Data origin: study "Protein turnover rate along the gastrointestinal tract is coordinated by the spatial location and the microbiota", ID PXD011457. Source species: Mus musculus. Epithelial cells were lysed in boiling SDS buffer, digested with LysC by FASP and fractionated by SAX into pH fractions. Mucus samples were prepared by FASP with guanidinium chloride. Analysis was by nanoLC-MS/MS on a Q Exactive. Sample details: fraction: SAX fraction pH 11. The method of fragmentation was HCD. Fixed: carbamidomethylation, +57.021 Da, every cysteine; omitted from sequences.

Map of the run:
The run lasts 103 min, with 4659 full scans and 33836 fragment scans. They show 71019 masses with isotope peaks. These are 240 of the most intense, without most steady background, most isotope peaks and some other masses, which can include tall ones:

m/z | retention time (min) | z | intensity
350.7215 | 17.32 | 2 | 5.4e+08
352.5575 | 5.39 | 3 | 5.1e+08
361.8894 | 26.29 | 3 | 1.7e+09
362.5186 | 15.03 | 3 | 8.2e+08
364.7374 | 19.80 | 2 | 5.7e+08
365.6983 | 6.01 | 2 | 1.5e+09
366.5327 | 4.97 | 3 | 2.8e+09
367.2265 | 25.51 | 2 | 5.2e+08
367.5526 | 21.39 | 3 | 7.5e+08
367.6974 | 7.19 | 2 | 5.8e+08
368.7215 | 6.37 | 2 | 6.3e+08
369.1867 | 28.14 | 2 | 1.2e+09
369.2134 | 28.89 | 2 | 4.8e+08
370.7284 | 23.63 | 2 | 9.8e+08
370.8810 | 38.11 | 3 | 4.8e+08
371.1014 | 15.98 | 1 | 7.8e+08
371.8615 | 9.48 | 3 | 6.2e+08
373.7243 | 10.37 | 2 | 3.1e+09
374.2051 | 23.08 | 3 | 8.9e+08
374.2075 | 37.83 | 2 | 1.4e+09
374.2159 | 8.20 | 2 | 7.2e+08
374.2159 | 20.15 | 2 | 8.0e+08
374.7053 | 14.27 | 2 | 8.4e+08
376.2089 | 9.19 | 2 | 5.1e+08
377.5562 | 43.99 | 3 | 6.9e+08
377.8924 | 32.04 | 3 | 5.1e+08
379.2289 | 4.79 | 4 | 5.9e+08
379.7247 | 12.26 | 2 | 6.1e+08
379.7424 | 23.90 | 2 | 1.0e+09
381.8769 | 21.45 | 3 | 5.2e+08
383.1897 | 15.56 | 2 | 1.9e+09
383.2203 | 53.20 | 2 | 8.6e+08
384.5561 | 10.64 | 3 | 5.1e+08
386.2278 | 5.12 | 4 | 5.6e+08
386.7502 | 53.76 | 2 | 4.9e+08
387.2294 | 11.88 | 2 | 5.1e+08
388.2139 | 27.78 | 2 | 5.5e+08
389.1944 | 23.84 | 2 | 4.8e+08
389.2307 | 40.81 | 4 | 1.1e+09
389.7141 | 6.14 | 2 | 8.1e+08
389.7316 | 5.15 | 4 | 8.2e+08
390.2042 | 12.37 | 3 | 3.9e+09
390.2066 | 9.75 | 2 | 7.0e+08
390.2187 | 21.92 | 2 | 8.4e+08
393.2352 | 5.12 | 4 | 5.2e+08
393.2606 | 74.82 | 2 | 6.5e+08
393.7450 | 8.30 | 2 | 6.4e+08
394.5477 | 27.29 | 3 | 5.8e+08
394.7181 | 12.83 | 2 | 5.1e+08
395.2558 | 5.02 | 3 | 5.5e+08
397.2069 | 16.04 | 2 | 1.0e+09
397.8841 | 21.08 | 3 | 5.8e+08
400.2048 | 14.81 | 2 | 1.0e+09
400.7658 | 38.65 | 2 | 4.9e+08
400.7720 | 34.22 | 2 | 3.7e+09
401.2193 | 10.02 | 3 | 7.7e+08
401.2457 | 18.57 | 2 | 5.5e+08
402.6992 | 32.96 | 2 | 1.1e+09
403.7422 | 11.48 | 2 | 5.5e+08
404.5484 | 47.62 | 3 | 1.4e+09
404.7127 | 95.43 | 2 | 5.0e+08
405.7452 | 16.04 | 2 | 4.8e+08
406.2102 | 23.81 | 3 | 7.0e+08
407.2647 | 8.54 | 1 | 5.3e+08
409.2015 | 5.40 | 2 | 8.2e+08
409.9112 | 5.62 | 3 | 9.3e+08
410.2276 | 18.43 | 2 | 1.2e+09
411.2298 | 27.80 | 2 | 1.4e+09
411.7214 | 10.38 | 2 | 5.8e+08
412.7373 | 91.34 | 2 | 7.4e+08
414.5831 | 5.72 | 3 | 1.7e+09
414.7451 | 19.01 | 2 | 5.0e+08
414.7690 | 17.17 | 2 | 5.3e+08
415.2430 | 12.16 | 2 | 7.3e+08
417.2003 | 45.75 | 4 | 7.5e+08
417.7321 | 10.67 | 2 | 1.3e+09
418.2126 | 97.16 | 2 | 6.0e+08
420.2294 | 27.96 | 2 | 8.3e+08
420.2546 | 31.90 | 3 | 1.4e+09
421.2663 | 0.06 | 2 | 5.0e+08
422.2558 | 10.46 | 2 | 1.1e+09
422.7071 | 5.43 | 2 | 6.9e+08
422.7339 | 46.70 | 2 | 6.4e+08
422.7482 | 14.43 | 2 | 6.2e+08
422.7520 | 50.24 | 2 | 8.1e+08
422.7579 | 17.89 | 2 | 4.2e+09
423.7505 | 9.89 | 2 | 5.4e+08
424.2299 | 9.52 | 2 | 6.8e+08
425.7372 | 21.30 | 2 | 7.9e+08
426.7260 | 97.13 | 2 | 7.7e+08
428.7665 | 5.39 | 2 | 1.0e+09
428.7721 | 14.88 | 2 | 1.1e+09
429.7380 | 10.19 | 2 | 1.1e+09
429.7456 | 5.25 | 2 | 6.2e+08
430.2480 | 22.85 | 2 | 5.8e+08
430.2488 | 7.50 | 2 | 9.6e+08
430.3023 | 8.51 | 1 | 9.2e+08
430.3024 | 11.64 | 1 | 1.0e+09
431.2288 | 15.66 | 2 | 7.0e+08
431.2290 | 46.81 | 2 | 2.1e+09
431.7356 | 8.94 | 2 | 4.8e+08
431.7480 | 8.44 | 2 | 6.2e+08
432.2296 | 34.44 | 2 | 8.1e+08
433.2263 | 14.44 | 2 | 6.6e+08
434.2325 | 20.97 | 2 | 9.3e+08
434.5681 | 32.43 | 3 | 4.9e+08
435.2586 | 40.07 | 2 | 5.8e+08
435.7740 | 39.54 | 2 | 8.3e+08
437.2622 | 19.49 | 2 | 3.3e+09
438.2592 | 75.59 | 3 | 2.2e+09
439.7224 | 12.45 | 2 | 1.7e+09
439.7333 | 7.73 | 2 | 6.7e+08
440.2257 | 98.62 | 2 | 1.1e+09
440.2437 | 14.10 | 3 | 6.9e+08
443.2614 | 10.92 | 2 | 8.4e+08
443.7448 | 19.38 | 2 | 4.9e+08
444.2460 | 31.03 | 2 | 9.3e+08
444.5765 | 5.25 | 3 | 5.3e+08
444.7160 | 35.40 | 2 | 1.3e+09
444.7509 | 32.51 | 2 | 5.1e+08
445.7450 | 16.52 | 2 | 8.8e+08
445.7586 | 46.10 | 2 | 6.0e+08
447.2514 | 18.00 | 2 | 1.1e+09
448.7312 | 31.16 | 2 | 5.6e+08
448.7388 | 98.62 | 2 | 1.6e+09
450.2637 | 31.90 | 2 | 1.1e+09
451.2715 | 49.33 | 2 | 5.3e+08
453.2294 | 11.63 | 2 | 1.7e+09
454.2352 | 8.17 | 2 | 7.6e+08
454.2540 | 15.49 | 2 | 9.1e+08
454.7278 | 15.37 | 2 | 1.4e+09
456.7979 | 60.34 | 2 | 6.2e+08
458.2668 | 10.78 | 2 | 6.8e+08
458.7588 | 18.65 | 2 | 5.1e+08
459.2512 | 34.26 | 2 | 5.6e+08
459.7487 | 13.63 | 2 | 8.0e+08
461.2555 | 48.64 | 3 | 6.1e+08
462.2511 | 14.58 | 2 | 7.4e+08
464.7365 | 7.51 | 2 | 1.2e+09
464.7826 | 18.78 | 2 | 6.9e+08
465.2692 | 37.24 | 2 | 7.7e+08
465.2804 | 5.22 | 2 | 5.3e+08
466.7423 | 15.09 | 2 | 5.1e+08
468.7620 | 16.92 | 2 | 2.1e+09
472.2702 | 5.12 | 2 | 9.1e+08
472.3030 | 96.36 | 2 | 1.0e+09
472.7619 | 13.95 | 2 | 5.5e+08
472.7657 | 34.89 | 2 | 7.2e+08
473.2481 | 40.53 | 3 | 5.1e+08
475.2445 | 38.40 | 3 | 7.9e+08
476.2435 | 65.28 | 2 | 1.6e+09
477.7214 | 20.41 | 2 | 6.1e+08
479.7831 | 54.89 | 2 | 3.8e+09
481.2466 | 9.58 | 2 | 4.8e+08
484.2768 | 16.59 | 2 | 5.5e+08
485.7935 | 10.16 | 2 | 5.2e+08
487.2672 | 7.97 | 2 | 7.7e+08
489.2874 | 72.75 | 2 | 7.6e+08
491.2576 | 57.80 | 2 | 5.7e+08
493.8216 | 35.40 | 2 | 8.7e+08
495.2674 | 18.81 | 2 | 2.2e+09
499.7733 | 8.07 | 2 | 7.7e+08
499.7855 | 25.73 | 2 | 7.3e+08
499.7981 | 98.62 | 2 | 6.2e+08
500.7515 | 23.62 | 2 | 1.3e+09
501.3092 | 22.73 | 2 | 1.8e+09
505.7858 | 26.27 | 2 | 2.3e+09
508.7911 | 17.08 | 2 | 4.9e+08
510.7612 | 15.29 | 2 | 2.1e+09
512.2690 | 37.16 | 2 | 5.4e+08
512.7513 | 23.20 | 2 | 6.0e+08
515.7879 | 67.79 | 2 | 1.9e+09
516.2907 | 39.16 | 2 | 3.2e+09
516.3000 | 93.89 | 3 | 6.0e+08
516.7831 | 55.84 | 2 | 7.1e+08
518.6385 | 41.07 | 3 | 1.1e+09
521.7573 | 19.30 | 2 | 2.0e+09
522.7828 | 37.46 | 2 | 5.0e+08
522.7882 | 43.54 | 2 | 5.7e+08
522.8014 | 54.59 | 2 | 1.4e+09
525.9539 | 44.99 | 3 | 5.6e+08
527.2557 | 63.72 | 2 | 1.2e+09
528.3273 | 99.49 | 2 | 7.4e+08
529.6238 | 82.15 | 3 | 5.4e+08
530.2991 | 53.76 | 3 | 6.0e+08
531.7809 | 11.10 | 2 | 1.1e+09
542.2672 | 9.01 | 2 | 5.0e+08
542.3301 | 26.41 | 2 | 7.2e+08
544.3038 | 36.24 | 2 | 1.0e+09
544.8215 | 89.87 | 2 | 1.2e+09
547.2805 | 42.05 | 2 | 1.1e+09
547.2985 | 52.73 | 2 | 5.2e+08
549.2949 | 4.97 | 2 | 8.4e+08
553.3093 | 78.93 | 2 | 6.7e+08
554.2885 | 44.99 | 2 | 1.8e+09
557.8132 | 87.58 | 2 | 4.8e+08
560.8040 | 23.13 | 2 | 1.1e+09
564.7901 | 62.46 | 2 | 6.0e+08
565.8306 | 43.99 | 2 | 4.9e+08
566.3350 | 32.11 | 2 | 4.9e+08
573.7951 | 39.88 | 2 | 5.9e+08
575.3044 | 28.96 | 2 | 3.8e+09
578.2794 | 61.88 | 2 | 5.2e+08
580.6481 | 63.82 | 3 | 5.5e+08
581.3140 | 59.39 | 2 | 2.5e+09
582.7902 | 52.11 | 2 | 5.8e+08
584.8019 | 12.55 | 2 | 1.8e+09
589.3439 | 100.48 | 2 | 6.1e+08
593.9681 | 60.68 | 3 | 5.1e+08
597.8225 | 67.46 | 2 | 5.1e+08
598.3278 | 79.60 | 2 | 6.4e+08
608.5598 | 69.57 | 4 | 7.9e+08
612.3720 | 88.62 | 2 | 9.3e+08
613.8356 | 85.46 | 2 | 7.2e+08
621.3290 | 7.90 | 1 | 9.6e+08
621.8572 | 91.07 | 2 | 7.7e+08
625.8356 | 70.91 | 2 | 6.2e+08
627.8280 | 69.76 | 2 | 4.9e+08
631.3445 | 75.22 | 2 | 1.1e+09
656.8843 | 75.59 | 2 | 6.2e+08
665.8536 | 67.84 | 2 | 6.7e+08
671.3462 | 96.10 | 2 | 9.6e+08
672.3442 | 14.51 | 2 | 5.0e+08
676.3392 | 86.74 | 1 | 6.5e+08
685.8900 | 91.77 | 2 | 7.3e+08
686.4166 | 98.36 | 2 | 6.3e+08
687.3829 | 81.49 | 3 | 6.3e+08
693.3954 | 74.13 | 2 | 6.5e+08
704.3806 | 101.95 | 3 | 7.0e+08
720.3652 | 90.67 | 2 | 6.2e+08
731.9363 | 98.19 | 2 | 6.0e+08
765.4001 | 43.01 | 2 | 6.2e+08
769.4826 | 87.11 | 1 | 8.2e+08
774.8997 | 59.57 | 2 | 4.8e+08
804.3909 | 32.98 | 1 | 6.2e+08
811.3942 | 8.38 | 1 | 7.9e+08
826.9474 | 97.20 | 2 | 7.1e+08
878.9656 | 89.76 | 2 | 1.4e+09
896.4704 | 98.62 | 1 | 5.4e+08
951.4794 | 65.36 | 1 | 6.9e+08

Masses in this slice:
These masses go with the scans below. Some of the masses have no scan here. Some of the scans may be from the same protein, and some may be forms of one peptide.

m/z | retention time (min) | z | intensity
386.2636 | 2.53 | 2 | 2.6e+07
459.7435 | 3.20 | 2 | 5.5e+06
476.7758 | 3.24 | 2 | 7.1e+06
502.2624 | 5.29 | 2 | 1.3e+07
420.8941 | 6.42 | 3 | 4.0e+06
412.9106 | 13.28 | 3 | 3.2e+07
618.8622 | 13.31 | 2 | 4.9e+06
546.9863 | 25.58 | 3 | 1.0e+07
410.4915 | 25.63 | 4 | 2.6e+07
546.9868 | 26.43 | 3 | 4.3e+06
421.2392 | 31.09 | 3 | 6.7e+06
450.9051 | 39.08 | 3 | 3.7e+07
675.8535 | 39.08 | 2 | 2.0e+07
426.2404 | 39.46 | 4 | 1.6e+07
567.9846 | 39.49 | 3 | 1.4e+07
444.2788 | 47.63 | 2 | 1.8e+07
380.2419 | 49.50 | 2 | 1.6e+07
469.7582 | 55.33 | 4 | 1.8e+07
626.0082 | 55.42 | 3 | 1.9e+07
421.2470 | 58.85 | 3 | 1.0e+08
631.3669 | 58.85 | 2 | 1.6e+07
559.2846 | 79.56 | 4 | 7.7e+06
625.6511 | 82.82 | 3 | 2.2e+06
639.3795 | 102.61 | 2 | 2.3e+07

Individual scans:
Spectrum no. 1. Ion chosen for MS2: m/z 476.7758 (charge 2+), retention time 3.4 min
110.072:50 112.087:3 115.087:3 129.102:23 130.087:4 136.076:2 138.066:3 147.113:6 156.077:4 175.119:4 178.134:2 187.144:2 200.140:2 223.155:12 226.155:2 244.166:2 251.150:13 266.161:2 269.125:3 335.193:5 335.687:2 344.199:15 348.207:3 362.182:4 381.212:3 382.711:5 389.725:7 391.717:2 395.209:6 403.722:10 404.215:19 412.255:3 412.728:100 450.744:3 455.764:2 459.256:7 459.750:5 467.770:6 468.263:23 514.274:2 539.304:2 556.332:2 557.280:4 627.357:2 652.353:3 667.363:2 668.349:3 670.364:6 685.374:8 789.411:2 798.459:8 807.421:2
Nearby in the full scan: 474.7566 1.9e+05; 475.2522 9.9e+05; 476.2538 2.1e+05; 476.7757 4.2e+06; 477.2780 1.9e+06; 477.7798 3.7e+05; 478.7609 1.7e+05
Marked peaks:
y1 +R: 175.119
y5^2: 344.199
y6^2 +H: 412.728
b2 +KH: 266.161
y4-NH3: 557.280
y5-NH3: 670.364
y5-H2O^2: 335.193
y5-NH3^2: 335.687
y6-NH3: 807.421
y6-H2O^2: 403.722
y6-NH3^2: 404.215
precursor-H2O^2: 467.770
precursor-NH3^2: 468.263
HL-CO internal: 223.155
HL internal: 251.150
immonium H: 110.072
immonium R-NH3: 112.087
Putative peptide: KHLERNR - moderate, 80% / something unlisted - very low, 20%
Protein: Small ribosomal subunit protein uS15 (Rps13, P62301), if the peptide is right

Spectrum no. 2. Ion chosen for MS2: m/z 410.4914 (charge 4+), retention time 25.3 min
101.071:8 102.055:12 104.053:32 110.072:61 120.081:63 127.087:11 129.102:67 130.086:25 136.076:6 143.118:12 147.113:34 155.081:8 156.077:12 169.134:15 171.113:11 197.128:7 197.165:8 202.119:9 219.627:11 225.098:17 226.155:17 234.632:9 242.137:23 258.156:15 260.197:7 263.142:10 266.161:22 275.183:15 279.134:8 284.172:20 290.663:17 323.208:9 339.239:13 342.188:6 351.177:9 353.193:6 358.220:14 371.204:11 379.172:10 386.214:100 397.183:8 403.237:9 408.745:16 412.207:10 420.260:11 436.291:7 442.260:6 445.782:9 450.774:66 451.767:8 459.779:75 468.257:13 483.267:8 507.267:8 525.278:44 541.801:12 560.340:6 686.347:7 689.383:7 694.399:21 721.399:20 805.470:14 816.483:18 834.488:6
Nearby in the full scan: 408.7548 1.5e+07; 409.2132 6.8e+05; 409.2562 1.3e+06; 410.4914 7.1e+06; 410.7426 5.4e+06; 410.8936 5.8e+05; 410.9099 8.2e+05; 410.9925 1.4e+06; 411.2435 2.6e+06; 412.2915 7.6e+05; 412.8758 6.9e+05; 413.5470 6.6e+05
Marked peaks:
y1 +K: 147.113
y2 +H: 284.172
y3 +S: 371.204
y4 +P: 468.257
y4^2: 234.632
y5 +G: 525.278
y5^2: 263.142
y7 +PV: 721.399
y8 +L: 834.488
b2 +RT: 258.156
b3 +Q: 386.214
b4 +P: 483.267
b4^2: 242.137
b5^2 +P: 290.663
b7 +PK: 805.470
b7^2: 403.237
b8^2 +L: 459.779
y1-H2O: 129.102
y1-NH3: 130.086
y2-H2O: 266.161
y3-H2O: 353.193
y5-H2O: 507.267
b8-H2O^2: 450.774
a3: 358.220
GP-CO internal: 127.087
GP internal: 155.081
PV-CO internal: 169.134
PV internal: 197.128
SH internal: 225.098
PK internal: 226.155
PPK internal: 323.208
PKL internal: 339.239
GPSH internal: 379.172
PPPK internal: 420.260
PPKL internal: 436.291
immonium Q: 101.071
immonium H: 110.072
Putative peptide: RTQPPPKLPVGPSHK - very high, 99%
Protein: NADH dehydrogenase [ubiquinone] 1 alpha subcomplex subunit 7 (Ndufa7, Q9Z1P6)

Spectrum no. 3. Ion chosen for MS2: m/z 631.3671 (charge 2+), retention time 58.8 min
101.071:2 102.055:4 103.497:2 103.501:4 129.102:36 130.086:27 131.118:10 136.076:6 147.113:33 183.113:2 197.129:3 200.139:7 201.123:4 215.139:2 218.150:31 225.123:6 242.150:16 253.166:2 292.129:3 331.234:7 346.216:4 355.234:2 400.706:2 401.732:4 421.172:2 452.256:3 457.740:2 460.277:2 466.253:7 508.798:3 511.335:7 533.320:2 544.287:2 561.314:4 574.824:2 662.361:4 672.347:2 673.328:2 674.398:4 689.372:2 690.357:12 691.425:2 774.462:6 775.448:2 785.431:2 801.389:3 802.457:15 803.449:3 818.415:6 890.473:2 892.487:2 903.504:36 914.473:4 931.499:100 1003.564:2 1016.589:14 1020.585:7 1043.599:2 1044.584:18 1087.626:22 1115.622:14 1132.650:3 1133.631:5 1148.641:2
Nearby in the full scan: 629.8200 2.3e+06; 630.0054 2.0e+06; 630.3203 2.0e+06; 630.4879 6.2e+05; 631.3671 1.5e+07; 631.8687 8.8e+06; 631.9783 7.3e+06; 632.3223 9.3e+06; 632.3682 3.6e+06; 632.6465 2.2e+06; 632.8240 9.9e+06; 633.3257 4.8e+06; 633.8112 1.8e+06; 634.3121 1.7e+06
Marked peaks:
y1 +K: 147.113
y2 +A: 218.150
y3 +I: 331.234
y4 +E: 460.277
y8: 1020.585
y9 +Q: 1148.641
y9^2: 574.824
b2 +LQ: 242.150
b3 +L: 355.234
b4 +R: 511.335
b5 +Y: 674.398
b6 +Q: 802.457
b6^2: 401.732
b7 +E: 931.499
b7^2: 466.253
b8 +I: 1044.584
b9 +A: 1115.622
y1-H2O: 129.102
y1-NH3: 130.086
y2-H2O: 200.139
y2-NH3: 201.123
y7-NH3: 890.473
y8-NH3: 1003.564
b2-NH3: 225.123
b6-NH3: 785.431
b7-NH3: 914.473
b7-NH3^2: 457.740
a6: 774.462
a7: 903.504
a8: 1016.589
a9: 1087.626
YQ internal: 292.129
YQE internal: 421.172
QLRY internal: 561.314
immonium Q: 101.071
immonium E: 102.055
immonium Y: 136.076
Putative peptide: LQLRYQEIAK - very high, 99%
Protein: NADH dehydrogenase [ubiquinone] 1 alpha subcomplex subunit 7 (Ndufa7, Q9Z1P6)

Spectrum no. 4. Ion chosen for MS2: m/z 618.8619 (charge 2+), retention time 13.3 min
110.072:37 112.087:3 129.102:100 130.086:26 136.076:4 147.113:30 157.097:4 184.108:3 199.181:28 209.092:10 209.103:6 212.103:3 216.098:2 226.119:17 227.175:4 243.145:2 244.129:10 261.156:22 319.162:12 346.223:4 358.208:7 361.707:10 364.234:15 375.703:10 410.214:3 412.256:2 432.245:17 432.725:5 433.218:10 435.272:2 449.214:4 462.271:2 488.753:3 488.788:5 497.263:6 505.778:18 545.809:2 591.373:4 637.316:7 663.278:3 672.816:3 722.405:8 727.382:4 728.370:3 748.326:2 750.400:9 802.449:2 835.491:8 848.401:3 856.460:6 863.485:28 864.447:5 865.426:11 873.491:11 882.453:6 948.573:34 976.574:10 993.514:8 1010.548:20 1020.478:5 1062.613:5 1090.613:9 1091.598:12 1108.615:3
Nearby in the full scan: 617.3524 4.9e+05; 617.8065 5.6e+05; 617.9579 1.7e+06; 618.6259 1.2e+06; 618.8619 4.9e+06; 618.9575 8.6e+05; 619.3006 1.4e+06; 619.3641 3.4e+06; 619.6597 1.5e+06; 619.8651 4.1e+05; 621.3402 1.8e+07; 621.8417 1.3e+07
Marked peaks:
y1 +K: 147.113
y2 +N: 261.156
y7: 802.449
y8 +A: 873.491
y9 +H: 1010.548
y9^2: 505.778
b2 +LI: 227.175
b3 +H: 364.234
b4 +A: 435.272
b5 +R: 591.373
b8 +GTN: 863.485
b8^2: 432.245
b9 +L: 976.574
b9^2: 488.788
b10 +N: 1090.613
b10^2: 545.809
y1-H2O: 129.102
y1-NH3: 130.086
y2-H2O: 243.145
y2-NH3: 244.129
y8-NH3: 856.460
y9-NH3: 993.514
y9-NH3^2: 497.263
b3-H2O: 346.223
a2: 199.181
a8: 835.491
a9: 948.573
a10: 1062.613
HA internal: 209.103
TN internal: 216.098
immonium H: 110.072
immonium R-NH3: 112.087
Putative peptide: LIHARGTNLNK - very high, 99%
Protein: Plexin-B2 (Plxnb2, B2RXS4)

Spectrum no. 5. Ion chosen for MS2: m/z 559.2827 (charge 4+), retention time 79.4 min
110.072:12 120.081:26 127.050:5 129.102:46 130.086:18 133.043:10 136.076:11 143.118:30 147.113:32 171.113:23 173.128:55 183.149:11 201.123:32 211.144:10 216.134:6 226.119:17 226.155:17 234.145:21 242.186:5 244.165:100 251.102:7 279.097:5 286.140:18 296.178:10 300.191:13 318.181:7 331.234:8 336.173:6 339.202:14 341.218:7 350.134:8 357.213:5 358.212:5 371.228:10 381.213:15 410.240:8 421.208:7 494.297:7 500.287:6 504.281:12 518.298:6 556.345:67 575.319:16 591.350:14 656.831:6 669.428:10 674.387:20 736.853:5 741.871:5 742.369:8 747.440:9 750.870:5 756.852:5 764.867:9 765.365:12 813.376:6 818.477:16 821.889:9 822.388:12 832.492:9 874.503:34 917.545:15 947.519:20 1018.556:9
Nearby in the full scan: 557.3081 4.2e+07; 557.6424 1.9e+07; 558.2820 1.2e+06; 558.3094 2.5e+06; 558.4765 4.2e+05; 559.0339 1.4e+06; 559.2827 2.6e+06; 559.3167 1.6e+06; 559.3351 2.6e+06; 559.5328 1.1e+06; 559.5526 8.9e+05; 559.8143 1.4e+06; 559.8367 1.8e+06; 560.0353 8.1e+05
Marked peaks:
y1 +K: 147.113
y2 +S: 234.145
y3 +F: 381.213
y4 +L: 494.297
y5 +P: 591.350
y5^2: 296.178
b13^2: 736.853
b14^2 +G: 765.365
b15^2 +N: 822.388
y1-H2O: 129.102
y1-NH3: 130.086
y2-H2O: 216.134
b14-NH3^2: 756.852
b15-H2O^2: 813.376
a1: 133.043
LN(+0.98)G internal: 286.140
PLF internal: 358.212
immonium F: 120.081
Putative peptide: CGAENIRRAESLN(+0.98)GNPLFSK - low, 60% / CGAENIRRAESLNGNPLFSK isolated at M+1 - very low, 15% / CGAEN(+0.98)IRRAESLNGNPLFSK - very low, 10% / something unlisted - very low, 15%
Deamidation and a 13C precursor both add about 1 Da.
Protein: Ferrochelatase, mitochondrial (Fech, P22315)

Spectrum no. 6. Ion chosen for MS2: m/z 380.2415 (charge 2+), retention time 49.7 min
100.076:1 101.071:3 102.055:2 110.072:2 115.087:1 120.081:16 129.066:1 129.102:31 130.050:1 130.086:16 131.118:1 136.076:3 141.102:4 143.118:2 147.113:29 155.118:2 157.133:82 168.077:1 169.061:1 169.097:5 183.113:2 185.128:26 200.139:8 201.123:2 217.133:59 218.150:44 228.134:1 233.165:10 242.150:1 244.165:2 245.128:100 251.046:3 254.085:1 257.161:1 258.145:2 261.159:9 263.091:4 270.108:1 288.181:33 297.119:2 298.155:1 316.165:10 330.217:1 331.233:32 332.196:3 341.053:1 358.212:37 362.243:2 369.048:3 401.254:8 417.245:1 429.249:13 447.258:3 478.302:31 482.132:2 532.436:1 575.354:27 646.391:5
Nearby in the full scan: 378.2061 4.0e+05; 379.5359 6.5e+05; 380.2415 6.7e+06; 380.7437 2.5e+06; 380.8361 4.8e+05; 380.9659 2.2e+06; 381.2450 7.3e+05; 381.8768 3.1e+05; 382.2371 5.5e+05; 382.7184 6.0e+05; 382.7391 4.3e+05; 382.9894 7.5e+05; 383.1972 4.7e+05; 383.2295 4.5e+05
Marked peaks:
y1 +K: 147.113
y2 +A: 218.150
y3 +I: 331.233
y4 +F: 478.302
y5 +P: 575.354
y5^2: 288.181
y6 +A: 646.391
b2 +LA: 185.128
b4 +PF: 429.249
y1-H2O: 129.102
y1-NH3: 130.086
y2-H2O: 200.139
y2-NH3: 201.123
a2: 157.133
a4: 401.254
AP-CO internal: 141.102
AP internal: 169.097
PF-CO internal: 217.133
FI-CO internal: 233.165
PF internal: 245.128
FI internal: 261.159
APF internal: 316.165
FIA internal: 332.196
PFI internal: 358.212
immonium F: 120.081
Putative peptide: LAPFIAK - high, 95%
Protein: Ferrochelatase, mitochondrial (Fech, P22315) (or a close relative)

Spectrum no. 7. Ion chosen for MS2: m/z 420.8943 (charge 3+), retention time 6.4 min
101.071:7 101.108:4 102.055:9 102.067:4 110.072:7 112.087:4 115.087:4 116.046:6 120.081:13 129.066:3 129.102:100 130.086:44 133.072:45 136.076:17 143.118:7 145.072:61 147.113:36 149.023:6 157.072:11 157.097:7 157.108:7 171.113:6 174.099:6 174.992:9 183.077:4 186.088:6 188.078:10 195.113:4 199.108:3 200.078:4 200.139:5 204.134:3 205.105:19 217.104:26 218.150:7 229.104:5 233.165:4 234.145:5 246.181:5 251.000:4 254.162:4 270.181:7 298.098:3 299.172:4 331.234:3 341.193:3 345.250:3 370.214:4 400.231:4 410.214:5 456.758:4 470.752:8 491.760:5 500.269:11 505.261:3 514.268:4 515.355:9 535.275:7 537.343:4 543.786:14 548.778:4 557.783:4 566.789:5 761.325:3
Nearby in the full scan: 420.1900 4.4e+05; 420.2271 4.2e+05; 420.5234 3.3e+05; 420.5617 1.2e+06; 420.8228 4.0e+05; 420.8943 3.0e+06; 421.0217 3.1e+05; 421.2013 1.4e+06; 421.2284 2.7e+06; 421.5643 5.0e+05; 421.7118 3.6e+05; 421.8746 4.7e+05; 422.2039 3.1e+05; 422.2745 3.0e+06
Marked peaks:
y1 +K: 147.113
y2 +S: 234.145
b2 +RP: 254.162
b3 +S: 341.193
b6^2 +LER: 370.214
b8^2 +SN: 470.752
b9^2 +S: 514.268
b10^2 +S: 557.783
y1-H2O: 129.102
y1-NH3: 130.086
y10-H2O^2: 543.786
b9-H2O^2: 505.261
b10-H2O^2: 548.778
immonium K: 101.108
immonium E: 102.055
immonium R-NH3: 112.087
Putative peptide: RPSLERSNSSK - very high, 99%
Protein: Transcription elongation factor A protein 3 (Tcea3, P23881)

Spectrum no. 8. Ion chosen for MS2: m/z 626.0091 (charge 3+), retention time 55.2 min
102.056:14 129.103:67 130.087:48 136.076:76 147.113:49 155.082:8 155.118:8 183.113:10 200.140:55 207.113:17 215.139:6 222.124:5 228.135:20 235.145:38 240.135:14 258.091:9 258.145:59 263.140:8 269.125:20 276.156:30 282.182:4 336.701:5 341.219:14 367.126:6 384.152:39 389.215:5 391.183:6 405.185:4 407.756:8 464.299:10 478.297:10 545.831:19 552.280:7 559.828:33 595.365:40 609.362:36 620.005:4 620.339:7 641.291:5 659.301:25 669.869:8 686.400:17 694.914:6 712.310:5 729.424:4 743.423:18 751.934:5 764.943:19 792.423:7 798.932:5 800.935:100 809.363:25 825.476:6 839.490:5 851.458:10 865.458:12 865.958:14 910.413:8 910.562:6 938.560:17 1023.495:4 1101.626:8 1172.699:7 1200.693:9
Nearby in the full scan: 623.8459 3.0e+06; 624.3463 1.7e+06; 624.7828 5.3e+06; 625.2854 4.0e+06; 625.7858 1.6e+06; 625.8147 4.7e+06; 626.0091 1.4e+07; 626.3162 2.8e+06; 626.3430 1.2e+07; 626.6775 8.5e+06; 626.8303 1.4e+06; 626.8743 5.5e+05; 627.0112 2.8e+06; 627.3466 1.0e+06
Marked peaks:
y1 +K: 147.113
y2 +E: 276.156
y3 +D: 391.183
y6 +PGN: 659.301
b2 +YV: 263.140
b5^2 +PRR: 336.701
b8^2 +AVL: 478.297
b9^2 +Y: 559.828
b10^2 +V: 609.362
b12^2 +PG: 686.400
b14^2 +ND: 800.935
b15^2 +E: 865.458
y1-H2O: 129.103
y1-NH3: 130.087
y2-H2O: 258.145
y6-H2O: 641.291
y14-NH3^2: 798.932
b7-NH3: 825.476
b8-NH3: 938.560
b9-NH3: 1101.626
b10-NH3: 1200.693
b14-NH3^2: 792.423
a2: 235.145
precursor-H2O^3: 620.005
precursor-NH3^3: 620.339
PG internal: 155.082
PGN internal: 269.125
PGND internal: 384.152
immonium E: 102.056
immonium Y: 136.076
b15^2+i: 865.958
Putative peptide: YVPRRAVLYVPGNDEK - very high, 99%
Protein: Citramalyl-CoA lyase, mitochondrial (Clybl, Q8R4N0)
Likely interfering peptide: NLLTPCYNQK, charge 2, m/z 625.81; its peaks: b2 228.135, b3 341.219, y3 389.215, y4 552.280, y5 712.310, y6 809.363, y7 910.413, y8 1023.495

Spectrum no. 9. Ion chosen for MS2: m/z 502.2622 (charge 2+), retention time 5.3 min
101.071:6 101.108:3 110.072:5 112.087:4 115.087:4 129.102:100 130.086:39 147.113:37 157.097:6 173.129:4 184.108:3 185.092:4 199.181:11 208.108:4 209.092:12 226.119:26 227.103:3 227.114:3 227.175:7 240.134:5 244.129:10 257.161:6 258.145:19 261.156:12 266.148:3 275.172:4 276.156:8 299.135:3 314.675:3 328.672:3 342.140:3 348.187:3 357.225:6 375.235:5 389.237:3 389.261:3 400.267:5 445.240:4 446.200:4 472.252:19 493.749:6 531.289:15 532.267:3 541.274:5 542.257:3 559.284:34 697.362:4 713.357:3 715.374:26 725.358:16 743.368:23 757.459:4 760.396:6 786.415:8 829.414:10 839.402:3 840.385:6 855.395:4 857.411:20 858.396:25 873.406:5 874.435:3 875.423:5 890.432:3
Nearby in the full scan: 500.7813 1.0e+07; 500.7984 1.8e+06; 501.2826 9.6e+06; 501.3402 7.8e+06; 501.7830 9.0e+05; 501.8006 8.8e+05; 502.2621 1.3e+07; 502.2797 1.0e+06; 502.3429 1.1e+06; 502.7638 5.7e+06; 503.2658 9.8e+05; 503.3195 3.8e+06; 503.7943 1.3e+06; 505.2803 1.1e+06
Marked peaks:
y1 +K: 147.113
y2 +N: 261.156
y3 +S: 348.187
y4 +P: 445.240
y5 +S: 532.267
y8 +SRD: 890.432
b3 +LSR: 357.225
b4 +D: 472.252
b5 +S: 559.284
b6^2 +P: 328.672
b7 +S: 743.368
b8 +N: 857.411
y1-H2O: 129.102
y1-NH3: 130.086
y2-NH3: 244.129
y8-NH3: 873.406
b5-H2O: 541.274
b5-NH3: 542.257
b7-H2O: 725.358
b8-H2O: 839.402
b8-NH3: 840.385
a2: 173.129
a5: 531.289
a7: 715.374
a8: 829.414
precursor-NH3^2: 493.749
SP-CO internal: 157.097
SP internal: 185.092
PSN internal: 299.135
SRDS internal: 446.200
immonium K: 101.108
immonium R-NH3: 112.087
Putative peptide: LSRDSPSNK - very high, 99%
Protein: Plexin-B2 (Plxnb2, B2RXS4)

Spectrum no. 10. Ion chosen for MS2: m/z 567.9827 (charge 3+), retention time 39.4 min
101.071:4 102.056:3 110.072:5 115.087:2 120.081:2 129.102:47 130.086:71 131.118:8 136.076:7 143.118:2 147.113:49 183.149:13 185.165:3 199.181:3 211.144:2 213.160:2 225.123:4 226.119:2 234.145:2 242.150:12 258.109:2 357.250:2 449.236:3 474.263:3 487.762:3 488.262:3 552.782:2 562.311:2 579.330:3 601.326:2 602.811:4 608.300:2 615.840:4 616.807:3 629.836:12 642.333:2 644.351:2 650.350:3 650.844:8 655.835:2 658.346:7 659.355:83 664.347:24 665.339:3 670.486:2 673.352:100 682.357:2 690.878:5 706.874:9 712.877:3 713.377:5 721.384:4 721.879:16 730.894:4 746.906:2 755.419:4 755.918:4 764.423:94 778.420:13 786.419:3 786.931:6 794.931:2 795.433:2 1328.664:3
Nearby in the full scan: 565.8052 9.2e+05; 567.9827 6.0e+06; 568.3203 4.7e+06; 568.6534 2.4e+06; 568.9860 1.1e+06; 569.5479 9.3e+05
Marked peaks:
y1 +K: 147.113
y3 +PI: 357.250
y14^2: 794.931
b2 +IQ: 242.150
b7^2: 487.762
b10^2 +IGG: 601.326
b11^2 +G: 629.836
b12^2 +S: 673.352
b13^2 +P: 721.879
b14^2 +I: 778.420
y1-H2O: 129.102
y1-NH3: 130.086
y14-NH3^2: 786.419
b2-NH3: 225.123
b12-NH3: 1328.664
b12-H2O^2: 664.347
b13-H2O^2: 712.877
precursor-NH3^3: 562.311
PI-CO internal: 183.149
PI internal: 211.144
QE internal: 258.109
immonium Q: 101.071
immonium E: 102.056
immonium Y: 136.076
b7^2+i: 488.262
b13-H2O^2+i: 713.377
y14^2+i: 795.433
Putative peptide: IQEQYRRIGGGSPIK - very high, 99%
Protein: Ferrochelatase, mitochondrial (Fech, P22315)

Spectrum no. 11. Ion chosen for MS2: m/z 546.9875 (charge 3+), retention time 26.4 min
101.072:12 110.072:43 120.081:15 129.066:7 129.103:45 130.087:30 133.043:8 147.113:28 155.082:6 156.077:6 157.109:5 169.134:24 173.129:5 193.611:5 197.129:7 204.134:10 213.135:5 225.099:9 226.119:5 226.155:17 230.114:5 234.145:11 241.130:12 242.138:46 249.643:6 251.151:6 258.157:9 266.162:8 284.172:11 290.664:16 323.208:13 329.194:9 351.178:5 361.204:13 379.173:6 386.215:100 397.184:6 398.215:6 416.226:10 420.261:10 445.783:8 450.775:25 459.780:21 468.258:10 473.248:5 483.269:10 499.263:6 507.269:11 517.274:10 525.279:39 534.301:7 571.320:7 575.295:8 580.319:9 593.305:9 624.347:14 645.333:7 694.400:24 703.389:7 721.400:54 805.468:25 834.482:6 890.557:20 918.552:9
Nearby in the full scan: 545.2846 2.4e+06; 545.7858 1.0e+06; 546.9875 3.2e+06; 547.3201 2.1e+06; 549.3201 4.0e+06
The same neutral mass as scan 2, in a different charge state. The peaks in common include that scan's b7, b8^2, y1, y2, y4, y5, y7 and y8.
Marked peaks:
y1 +K: 147.113
y2 +H: 284.172
y4 +PS: 468.258
y5 +G: 525.279
y6 +V: 624.347
y7 +P: 721.400
y7^2: 361.204
y8 +L: 834.482
b2 +RT: 258.157
b3 +Q: 386.215
b3^2: 193.611
b4 +P: 483.269
b4^2: 242.138
b5 +P: 580.319
b5^2: 290.664
b7 +PK: 805.468
b8 +L: 918.552
b8^2: 459.780
y1-H2O: 129.103
y1-NH3: 130.087
y2-H2O: 266.162
y4-NH3^2: 226.119
y5-H2O: 507.269
y7-H2O: 703.389
b2-NH3: 241.130
b8-H2O^2: 450.775
a8: 890.557
GP internal: 155.082
PV-CO internal: 169.134
PV internal: 197.129
SH internal: 225.099
PK internal: 226.155
TQ internal: 230.114
PPK internal: 323.208
GPSH internal: 379.173
PPPK internal: 420.261
PVGPSH internal: 575.295
immonium Q: 101.072
immonium H: 110.072
Putative peptide: RTQPPPKLPVGPSHK - very high, 99%
Protein: NADH dehydrogenase [ubiquinone] 1 alpha subcomplex subunit 7 (Ndufa7, Q9Z1P6)
Likely interfering peptide: RTASTQCDFSHLSK, charge 3, m/z 546.60; its peaks: y2 234.145, b3 329.194, b4 416.226, b5 517.274, y5 571.320, b6 645.333

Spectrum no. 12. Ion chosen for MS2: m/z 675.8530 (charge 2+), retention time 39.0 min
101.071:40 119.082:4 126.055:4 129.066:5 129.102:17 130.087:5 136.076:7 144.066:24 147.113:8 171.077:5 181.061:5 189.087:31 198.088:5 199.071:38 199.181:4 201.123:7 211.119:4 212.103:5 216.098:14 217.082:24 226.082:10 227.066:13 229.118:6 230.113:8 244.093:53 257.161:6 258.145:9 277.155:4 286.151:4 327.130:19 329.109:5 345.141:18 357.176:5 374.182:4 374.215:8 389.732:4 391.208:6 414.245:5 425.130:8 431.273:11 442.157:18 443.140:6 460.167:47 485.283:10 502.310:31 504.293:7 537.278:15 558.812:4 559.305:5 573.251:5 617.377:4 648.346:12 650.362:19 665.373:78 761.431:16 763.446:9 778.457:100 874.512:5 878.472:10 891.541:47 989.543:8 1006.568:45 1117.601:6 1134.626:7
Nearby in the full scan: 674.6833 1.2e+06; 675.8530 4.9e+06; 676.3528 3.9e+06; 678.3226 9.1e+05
Marked peaks:
y1 +K: 147.113
y3 +RQ: 431.273
y4 +A: 502.310
y5 +Y: 665.373
y6 +L: 778.457
y6^2: 389.732
y7 +I: 891.541
y8 +D: 1006.568
y9 +Q: 1134.626
b2 +DT: 217.082
b3 +Q: 345.141
b4 +D: 460.167
b5 +I: 573.251
y1-H2O: 129.102
y1-NH3: 130.087
y2-H2O: 257.161
y2-NH3: 258.145
y3-NH3: 414.245
y4-NH3: 485.283
y5-NH3: 648.346
y6-NH3: 761.431
y7-NH3: 874.512
y8-NH3: 989.543
y9-NH3: 1117.601
y9-H2O^2: 558.812
y9-NH3^2: 559.305
b2-H2O: 199.071
b3-H2O: 327.130
b4-H2O: 442.157
b4-NH3: 443.140
a2: 189.087
DI-CO internal: 201.123
TQ-H2O internal: 212.103
QD-CO internal: 216.098
DI internal: 229.118
TQ internal: 230.113
QD internal: 244.093
LY internal: 277.155
QDI internal: 357.176
YAR internal: 391.208
LYAR internal: 504.293
immonium Q: 101.071
immonium Y: 136.076
Putative peptide: DTQDILYARQK - very high, 99%
Protein: Citramalyl-CoA lyase, mitochondrial (Clybl, Q8R4N0)

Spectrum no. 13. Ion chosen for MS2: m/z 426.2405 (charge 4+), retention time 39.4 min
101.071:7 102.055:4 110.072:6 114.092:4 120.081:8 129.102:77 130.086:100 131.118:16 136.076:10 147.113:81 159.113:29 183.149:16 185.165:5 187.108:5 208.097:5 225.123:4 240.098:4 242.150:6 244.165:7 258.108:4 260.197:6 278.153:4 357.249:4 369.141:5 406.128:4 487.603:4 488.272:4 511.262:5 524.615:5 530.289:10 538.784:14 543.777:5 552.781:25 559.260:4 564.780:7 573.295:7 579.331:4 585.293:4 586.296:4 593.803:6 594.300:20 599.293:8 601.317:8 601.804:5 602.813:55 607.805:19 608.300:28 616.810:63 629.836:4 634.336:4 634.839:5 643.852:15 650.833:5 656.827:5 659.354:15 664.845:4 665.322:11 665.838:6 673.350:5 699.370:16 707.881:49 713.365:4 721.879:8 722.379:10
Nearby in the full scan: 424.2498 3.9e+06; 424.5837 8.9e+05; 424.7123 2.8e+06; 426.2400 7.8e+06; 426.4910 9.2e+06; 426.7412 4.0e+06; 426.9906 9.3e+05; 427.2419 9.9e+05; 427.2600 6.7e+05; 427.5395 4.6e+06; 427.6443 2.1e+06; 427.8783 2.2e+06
The same neutral mass as scan 10, in a different charge state and at about the same time. Recurring here: scan 10's b2, b11^2, b12^2, b13^2, y1 and y3.
Marked peaks:
y1 +K: 147.113
y2 +I: 260.197
y3 +P: 357.249
y13^3: 487.603
y14^3 +Q: 530.289
b2 +IQ: 242.150
b11^2: 629.836
b12^2 +S: 673.350
b13^2 +P: 721.879
y1-H2O: 129.102
y1-NH3: 130.086
b2-NH3: 225.123
b13-NH3^2: 713.365
immonium Q: 101.071
immonium E: 102.055
immonium Y: 136.076
b13^2+i: 722.379
Putative peptide: IQEQYRRIGGGSPIK - very high, 99%
Protein: Ferrochelatase, mitochondrial (Fech, P22315)

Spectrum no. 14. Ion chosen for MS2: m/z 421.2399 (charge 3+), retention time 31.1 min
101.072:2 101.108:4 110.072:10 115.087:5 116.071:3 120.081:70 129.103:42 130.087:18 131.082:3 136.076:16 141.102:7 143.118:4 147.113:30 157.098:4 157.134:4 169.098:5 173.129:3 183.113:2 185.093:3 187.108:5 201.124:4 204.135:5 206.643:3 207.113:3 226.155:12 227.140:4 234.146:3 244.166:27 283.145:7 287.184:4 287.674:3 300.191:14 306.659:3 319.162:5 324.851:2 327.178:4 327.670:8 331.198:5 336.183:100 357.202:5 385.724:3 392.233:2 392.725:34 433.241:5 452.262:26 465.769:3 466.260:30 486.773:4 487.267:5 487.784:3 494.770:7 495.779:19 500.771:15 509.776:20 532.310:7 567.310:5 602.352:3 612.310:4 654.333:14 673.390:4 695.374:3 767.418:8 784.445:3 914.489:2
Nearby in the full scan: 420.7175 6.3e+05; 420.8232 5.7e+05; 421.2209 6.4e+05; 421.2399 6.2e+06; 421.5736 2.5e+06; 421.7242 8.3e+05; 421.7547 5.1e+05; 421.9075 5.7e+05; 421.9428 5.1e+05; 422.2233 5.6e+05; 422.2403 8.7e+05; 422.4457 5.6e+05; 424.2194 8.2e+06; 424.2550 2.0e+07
Marked peaks:
y1 +K: 147.113
y2 +P: 244.166
y3 +S: 331.198
b3^2 +RVR: 206.643
b6^2 +GSD: 336.183
b7 +L: 784.445
b7^2: 392.725
b8^2 +F: 466.260
b9^2 +S: 509.776
y1-H2O: 129.103
y1-NH3: 130.087
y2-H2O: 226.155
y2-NH3: 227.140
y3-H2O^2: 157.098
y9-H2O^2: 494.770
b6-NH3: 654.333
b6-H2O^2: 327.178
b6-NH3^2: 327.670
b7-NH3: 767.418
b8-NH3: 914.489
b9-H2O^2: 500.771
SP internal: 185.093
immonium K: 101.108
immonium F: 120.081
Putative peptide: RVRGSDLFSPK - very high, 99%
Protein: Vacuolar protein sorting-associated protein 45 (Vps45, P97390)

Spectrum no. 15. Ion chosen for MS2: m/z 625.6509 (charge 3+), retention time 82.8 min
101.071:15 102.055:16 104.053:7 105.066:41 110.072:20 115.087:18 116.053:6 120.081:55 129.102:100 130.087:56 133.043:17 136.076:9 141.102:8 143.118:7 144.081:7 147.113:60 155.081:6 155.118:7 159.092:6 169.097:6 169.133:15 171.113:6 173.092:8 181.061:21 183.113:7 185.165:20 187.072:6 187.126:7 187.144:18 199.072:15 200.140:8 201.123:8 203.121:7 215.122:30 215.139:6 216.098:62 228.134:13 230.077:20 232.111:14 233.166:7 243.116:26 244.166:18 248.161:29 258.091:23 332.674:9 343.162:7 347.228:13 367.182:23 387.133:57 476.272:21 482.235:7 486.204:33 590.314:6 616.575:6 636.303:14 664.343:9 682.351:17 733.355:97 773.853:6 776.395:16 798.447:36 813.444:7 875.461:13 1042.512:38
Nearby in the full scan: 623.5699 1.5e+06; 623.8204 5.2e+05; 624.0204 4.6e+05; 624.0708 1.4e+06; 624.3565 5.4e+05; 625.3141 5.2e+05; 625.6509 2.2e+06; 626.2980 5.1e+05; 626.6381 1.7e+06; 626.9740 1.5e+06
Marked peaks:
y1 +K: 147.113
y2 +T: 248.161
y3 +V: 347.228
y4 +E: 476.272
y5 +C: 636.303
y6 +P: 733.355
y6^2: 367.182
b7: 813.444
b9 +ND: 1042.512
y1-H2O: 129.102
y1-NH3: 130.087
b4-H2O: 482.235
b6-H2O: 682.351
a1: 102.055
LND internal: 343.162
PCE internal: 387.133
VPCE internal: 486.204
immonium C(cam): 133.043
Putative peptide: EDVRVTLNDVPCEVTK isolated at M+1 - very high, 99%
Protein: Plexin-B2 (Plxnb2, B2RXS4)

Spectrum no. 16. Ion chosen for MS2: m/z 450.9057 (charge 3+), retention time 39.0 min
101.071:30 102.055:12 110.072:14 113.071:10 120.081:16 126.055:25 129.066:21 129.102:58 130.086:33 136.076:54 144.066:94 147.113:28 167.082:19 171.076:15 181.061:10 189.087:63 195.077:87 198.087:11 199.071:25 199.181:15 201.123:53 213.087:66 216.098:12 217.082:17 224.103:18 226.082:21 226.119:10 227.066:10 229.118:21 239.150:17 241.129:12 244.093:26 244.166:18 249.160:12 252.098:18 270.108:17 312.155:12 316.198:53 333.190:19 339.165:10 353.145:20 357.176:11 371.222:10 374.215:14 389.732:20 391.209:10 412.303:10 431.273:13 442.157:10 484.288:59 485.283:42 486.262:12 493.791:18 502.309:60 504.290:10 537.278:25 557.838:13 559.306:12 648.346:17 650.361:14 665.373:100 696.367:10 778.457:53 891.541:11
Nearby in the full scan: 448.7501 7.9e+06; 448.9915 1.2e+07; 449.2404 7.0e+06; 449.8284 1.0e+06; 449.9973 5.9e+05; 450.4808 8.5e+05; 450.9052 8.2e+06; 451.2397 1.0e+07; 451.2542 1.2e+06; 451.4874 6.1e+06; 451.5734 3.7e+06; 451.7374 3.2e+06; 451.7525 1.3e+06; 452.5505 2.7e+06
Same neutral mass as scan 12, at another charge and at about the same time. The peaks in common include that scan's b2, y1, y3, y4, y5, y6, y6^2 and y7.
Marked peaks:
y1 +K: 147.113
y3 +RQ: 431.273
y4 +A: 502.309
y5 +Y: 665.373
y5^2: 333.190
y6 +L: 778.457
y6^2: 389.732
y7 +I: 891.541
b2 +DT: 217.082
y1-H2O: 129.102
y1-NH3: 130.086
y4-NH3: 485.283
y5-NH3: 648.346
y9-NH3^2: 559.306
b2-H2O: 199.071
b4-H2O: 442.157
a2: 189.087
QDI internal: 357.176
YAR internal: 391.209
LYAR internal: 504.290
immonium Q: 101.071
immonium Y: 136.076
Putative peptide: DTQDILYARQK - very high, 99%
Protein: Citramalyl-CoA lyase, mitochondrial (Clybl, Q8R4N0)

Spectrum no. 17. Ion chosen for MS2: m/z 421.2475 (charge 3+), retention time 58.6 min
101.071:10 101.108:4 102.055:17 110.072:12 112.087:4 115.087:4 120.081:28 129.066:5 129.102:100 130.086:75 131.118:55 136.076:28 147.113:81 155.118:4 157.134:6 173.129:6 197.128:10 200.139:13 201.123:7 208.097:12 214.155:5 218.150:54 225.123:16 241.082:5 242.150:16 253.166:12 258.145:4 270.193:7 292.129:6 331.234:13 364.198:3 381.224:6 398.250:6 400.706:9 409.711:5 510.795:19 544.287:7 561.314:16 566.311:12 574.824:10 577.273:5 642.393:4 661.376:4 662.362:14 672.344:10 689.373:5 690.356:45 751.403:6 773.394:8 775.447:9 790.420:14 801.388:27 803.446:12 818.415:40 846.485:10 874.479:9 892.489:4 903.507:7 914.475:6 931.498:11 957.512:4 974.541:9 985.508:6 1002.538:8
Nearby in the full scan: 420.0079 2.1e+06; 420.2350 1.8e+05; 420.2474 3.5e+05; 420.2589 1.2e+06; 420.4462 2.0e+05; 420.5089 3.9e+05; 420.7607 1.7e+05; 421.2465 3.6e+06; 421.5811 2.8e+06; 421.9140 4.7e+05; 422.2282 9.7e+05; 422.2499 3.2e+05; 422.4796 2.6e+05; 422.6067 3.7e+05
The same neutral mass as scan 3, at another charge and at about the same time. The peaks in common include that scan's b2, b7, y1, y2, y3 and y9^2.
Marked peaks:
y1 +K: 147.113
y2 +A: 218.150
y3 +I: 331.234
y6 +YQE: 751.403
y8^2 +LR: 510.795
y9^2 +Q: 574.824
b2 +LQ: 242.150
b7: 931.498
y1-H2O: 129.102
y1-NH3: 130.086
y2-H2O: 200.139
y2-NH3: 201.123
y9-NH3^2: 566.311
b2-NH3: 225.123
b7-NH3: 914.475
a2: 214.155
a7: 903.507
QLR internal: 398.250
QLRY internal: 561.314
RYQE internal: 577.273
immonium Q: 101.071
immonium K: 101.108
immonium E: 102.055
immonium R-NH3: 112.087
immonium Y: 136.076
Putative peptide: LQLRYQEIAK - very high, 99%
Protein: NADH dehydrogenase [ubiquinone] 1 alpha subcomplex subunit 7 (Ndufa7, Q9Z1P6)

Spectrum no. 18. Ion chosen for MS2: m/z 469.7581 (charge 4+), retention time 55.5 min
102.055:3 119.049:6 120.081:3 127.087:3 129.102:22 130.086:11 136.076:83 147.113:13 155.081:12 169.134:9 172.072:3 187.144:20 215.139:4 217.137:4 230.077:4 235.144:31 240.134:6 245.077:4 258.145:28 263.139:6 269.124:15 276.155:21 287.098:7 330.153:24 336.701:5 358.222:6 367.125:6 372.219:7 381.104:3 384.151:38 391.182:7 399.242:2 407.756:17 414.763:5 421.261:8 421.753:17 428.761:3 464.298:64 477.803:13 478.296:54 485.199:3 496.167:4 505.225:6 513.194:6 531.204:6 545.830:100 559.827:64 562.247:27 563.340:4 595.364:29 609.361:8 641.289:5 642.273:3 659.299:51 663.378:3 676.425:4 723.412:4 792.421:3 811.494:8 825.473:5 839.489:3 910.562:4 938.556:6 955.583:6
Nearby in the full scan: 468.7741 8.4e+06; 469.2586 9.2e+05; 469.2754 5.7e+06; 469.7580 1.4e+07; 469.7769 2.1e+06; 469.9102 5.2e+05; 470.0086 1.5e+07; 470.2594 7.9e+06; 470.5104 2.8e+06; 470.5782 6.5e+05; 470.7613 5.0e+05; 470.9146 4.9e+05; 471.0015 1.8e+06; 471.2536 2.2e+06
The same neutral mass as scan 8, in a different charge state and at about the same time. The peaks in common include scan 8's b5^2, b8^2, b9^2, b10^2, y1, y2, y3 and y6.
Marked peaks:
y1 +K: 147.113
y2 +E: 276.155
y3 +D: 391.182
y4 +N: 505.225
y5 +G: 562.247
y6 +P: 659.299
y6^2: 330.153
b2 +YV: 263.139
b5^2 +PRR: 336.701
b6^2 +A: 372.219
b7^2 +V: 421.753
b8 +L: 955.583
b8^2: 478.296
b9^2 +Y: 559.827
b10^2 +V: 609.361
y1-H2O: 129.102
y1-NH3: 130.086
y2-H2O: 258.145
y6-H2O: 641.289
y6-NH3: 642.273
b7-NH3: 825.473
b8-NH3: 938.556
b14-NH3^2: 792.421
a2: 235.144
PG-CO internal: 127.087
PG internal: 155.081
GN internal: 172.072
ND internal: 230.077
DE internal: 245.077
PGN internal: 269.124
GND internal: 287.098
PGND internal: 384.151
PGNDE internal: 513.194
immonium E: 102.055
immonium Y: 136.076
Putative peptide: YVPRRAVLYVPGNDEK - very high, 99%
Protein: Citramalyl-CoA lyase, mitochondrial (Clybl, Q8R4N0)

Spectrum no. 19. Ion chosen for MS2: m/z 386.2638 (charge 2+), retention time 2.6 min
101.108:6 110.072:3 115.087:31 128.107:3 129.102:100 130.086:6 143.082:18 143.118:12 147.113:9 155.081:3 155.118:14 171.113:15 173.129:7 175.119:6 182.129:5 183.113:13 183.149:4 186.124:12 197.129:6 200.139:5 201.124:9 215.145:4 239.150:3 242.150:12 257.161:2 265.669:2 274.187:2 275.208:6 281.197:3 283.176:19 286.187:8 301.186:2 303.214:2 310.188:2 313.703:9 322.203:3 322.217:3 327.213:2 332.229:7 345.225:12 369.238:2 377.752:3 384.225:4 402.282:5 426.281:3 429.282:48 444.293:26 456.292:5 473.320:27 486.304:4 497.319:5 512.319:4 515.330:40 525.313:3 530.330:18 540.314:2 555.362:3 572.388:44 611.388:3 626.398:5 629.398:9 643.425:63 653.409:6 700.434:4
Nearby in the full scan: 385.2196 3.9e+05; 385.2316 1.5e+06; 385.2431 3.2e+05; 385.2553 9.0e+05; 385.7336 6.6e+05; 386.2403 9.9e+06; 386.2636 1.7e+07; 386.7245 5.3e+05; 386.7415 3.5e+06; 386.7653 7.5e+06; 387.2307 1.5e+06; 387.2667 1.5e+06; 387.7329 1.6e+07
Marked peaks:
y1 +K: 147.113
y2 +R: 303.214
y3 +V: 402.282
y4 +A: 473.320
y5 +V: 572.388
y6 +A: 643.425
y6^2: 322.217
b2 +KA: 200.139
y1-H2O: 129.102
y1-NH3: 130.086
y2-NH3: 286.187
y4-NH3: 456.292
y5-NH3: 555.362
y6-NH3: 626.398
y6-NH3^2: 313.703
b2-H2O: 182.129
b2-NH3: 183.113
b3-H2O: 281.197
a1: 101.108
precursor-NH3^2: 377.752
AVA internal: 242.150
AVR internal: 327.213
VAVR internal: 426.281
Putative peptide: KAVAVRK - very high, 98%
Protein: Small ribosomal subunit protein uS15 (Rps13, P62301)

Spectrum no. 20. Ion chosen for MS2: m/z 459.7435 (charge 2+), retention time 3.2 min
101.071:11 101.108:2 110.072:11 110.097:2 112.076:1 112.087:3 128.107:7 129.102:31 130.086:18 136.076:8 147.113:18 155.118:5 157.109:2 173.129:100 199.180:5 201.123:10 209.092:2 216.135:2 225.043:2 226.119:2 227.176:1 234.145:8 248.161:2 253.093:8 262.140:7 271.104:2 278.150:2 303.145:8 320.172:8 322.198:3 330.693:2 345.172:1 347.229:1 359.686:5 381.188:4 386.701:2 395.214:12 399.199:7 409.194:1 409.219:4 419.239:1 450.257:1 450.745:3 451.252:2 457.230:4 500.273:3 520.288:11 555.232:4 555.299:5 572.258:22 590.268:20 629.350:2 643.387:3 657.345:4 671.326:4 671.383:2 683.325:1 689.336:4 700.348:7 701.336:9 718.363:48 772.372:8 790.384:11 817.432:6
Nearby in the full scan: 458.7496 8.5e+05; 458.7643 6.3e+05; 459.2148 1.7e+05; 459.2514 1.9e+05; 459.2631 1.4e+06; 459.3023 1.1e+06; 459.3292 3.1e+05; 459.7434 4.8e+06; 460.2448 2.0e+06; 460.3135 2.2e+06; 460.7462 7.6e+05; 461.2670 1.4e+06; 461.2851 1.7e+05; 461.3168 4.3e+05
Marked peaks:
y1 +K: 147.113
y2 +D: 262.140
y3 +H: 399.199
y4 +R: 555.299
y4^2: 278.150
y5 +Y: 718.363
y5^2: 359.686
y6 +V: 817.432
y6^2: 409.219
b2 +TV: 201.123
b4 +YR: 520.288
b5 +H: 657.345
b6 +D: 772.372
y1-H2O: 129.102
y1-NH3: 130.086
y3-H2O: 381.188
y5-H2O: 700.348
y5-NH3: 701.336
b5-H2O^2: 320.172
a2: 173.129
a5: 629.350
HD internal: 253.093
RHD internal: 409.194
VYR internal: 419.239
YRH internal: 457.230
YRHD internal: 572.258
immonium K: 101.108
immonium H: 110.072
immonium R-NH3: 112.087
immonium Y: 136.076
Putative peptide: TVYRHDK - very high, 99%
Protein: Ras-related protein Rab-3D (Rab3d, P35276)

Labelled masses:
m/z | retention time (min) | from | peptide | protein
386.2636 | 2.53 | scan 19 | KAVAVRK | Rps13
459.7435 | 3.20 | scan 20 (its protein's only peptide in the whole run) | TVYRHDK | Rab3d (rests on one peptide)
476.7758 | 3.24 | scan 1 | KHLERNR (uncertain) | Rps13, if the peptide is right
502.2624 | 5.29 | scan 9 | LSRDSPSNK | Plxnb2
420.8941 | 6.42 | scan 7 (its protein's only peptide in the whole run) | RPSLERSNSSK | Tcea3 (rests on one peptide)
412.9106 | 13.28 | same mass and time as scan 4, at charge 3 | LIHARGTNLNK | Plxnb2
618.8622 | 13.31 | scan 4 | LIHARGTNLNK | Plxnb2
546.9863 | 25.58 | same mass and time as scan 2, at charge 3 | RTQPPPKLPVGPSHK | Ndufa7
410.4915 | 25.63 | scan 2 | RTQPPPKLPVGPSHK | Ndufa7
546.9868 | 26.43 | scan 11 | RTQPPPKLPVGPSHK | Ndufa7
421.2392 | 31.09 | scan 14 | RVRGSDLFSPK | Vps45
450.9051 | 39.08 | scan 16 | DTQDILYARQK | Clybl
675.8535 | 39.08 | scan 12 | DTQDILYARQK | Clybl
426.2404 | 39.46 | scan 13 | IQEQYRRIGGGSPIK | Fech
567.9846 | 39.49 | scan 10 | IQEQYRRIGGGSPIK | Fech
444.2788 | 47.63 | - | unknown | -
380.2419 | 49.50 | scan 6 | LAPFIAK | Fech (or a close relative)
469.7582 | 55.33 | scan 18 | YVPRRAVLYVPGNDEK | Clybl
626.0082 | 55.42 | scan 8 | YVPRRAVLYVPGNDEK | Clybl
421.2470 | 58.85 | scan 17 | LQLRYQEIAK | Ndufa7
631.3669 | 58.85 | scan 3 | LQLRYQEIAK | Ndufa7
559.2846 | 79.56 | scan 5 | CGAENIRRAESLN(+0.98)GNPLFSK (uncertain) | Fech
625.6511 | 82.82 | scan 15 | EDVRVTLNDVPCEVTK isolated at M+1 | Plxnb2
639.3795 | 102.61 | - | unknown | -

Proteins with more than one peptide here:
- Scans 2, 3, 11 and 17: 2 peptides of NADH dehydrogenase [ubiquinone] 1 alpha subcomplex subunit 7 (Ndufa7, Q9Z1P6). These scans cover residues 24-48 of its 113 residues.
- Scans 4, 9 and 15: 3 peptides of Plexin-B2 (Plxnb2, B2RXS4). These scans cover residues 929-944, 1115-1125 and 1734-1742 of its 1842 residues.
- Scans 5, 6, 10 and 13: 3 peptides of Ferrochelatase, mitochondrial (Fech, P22315). These scans cover residues 106-112, 118-132 and 359-378 of its 422 residues. 1 of the peptides could also come from a close relative.
- Scans 8, 12, 16 and 18: 2 peptides of Citramalyl-CoA lyase, mitochondrial (Clybl, Q8R4N0). These scans cover residues 40-55 and 216-226 of its 338 residues.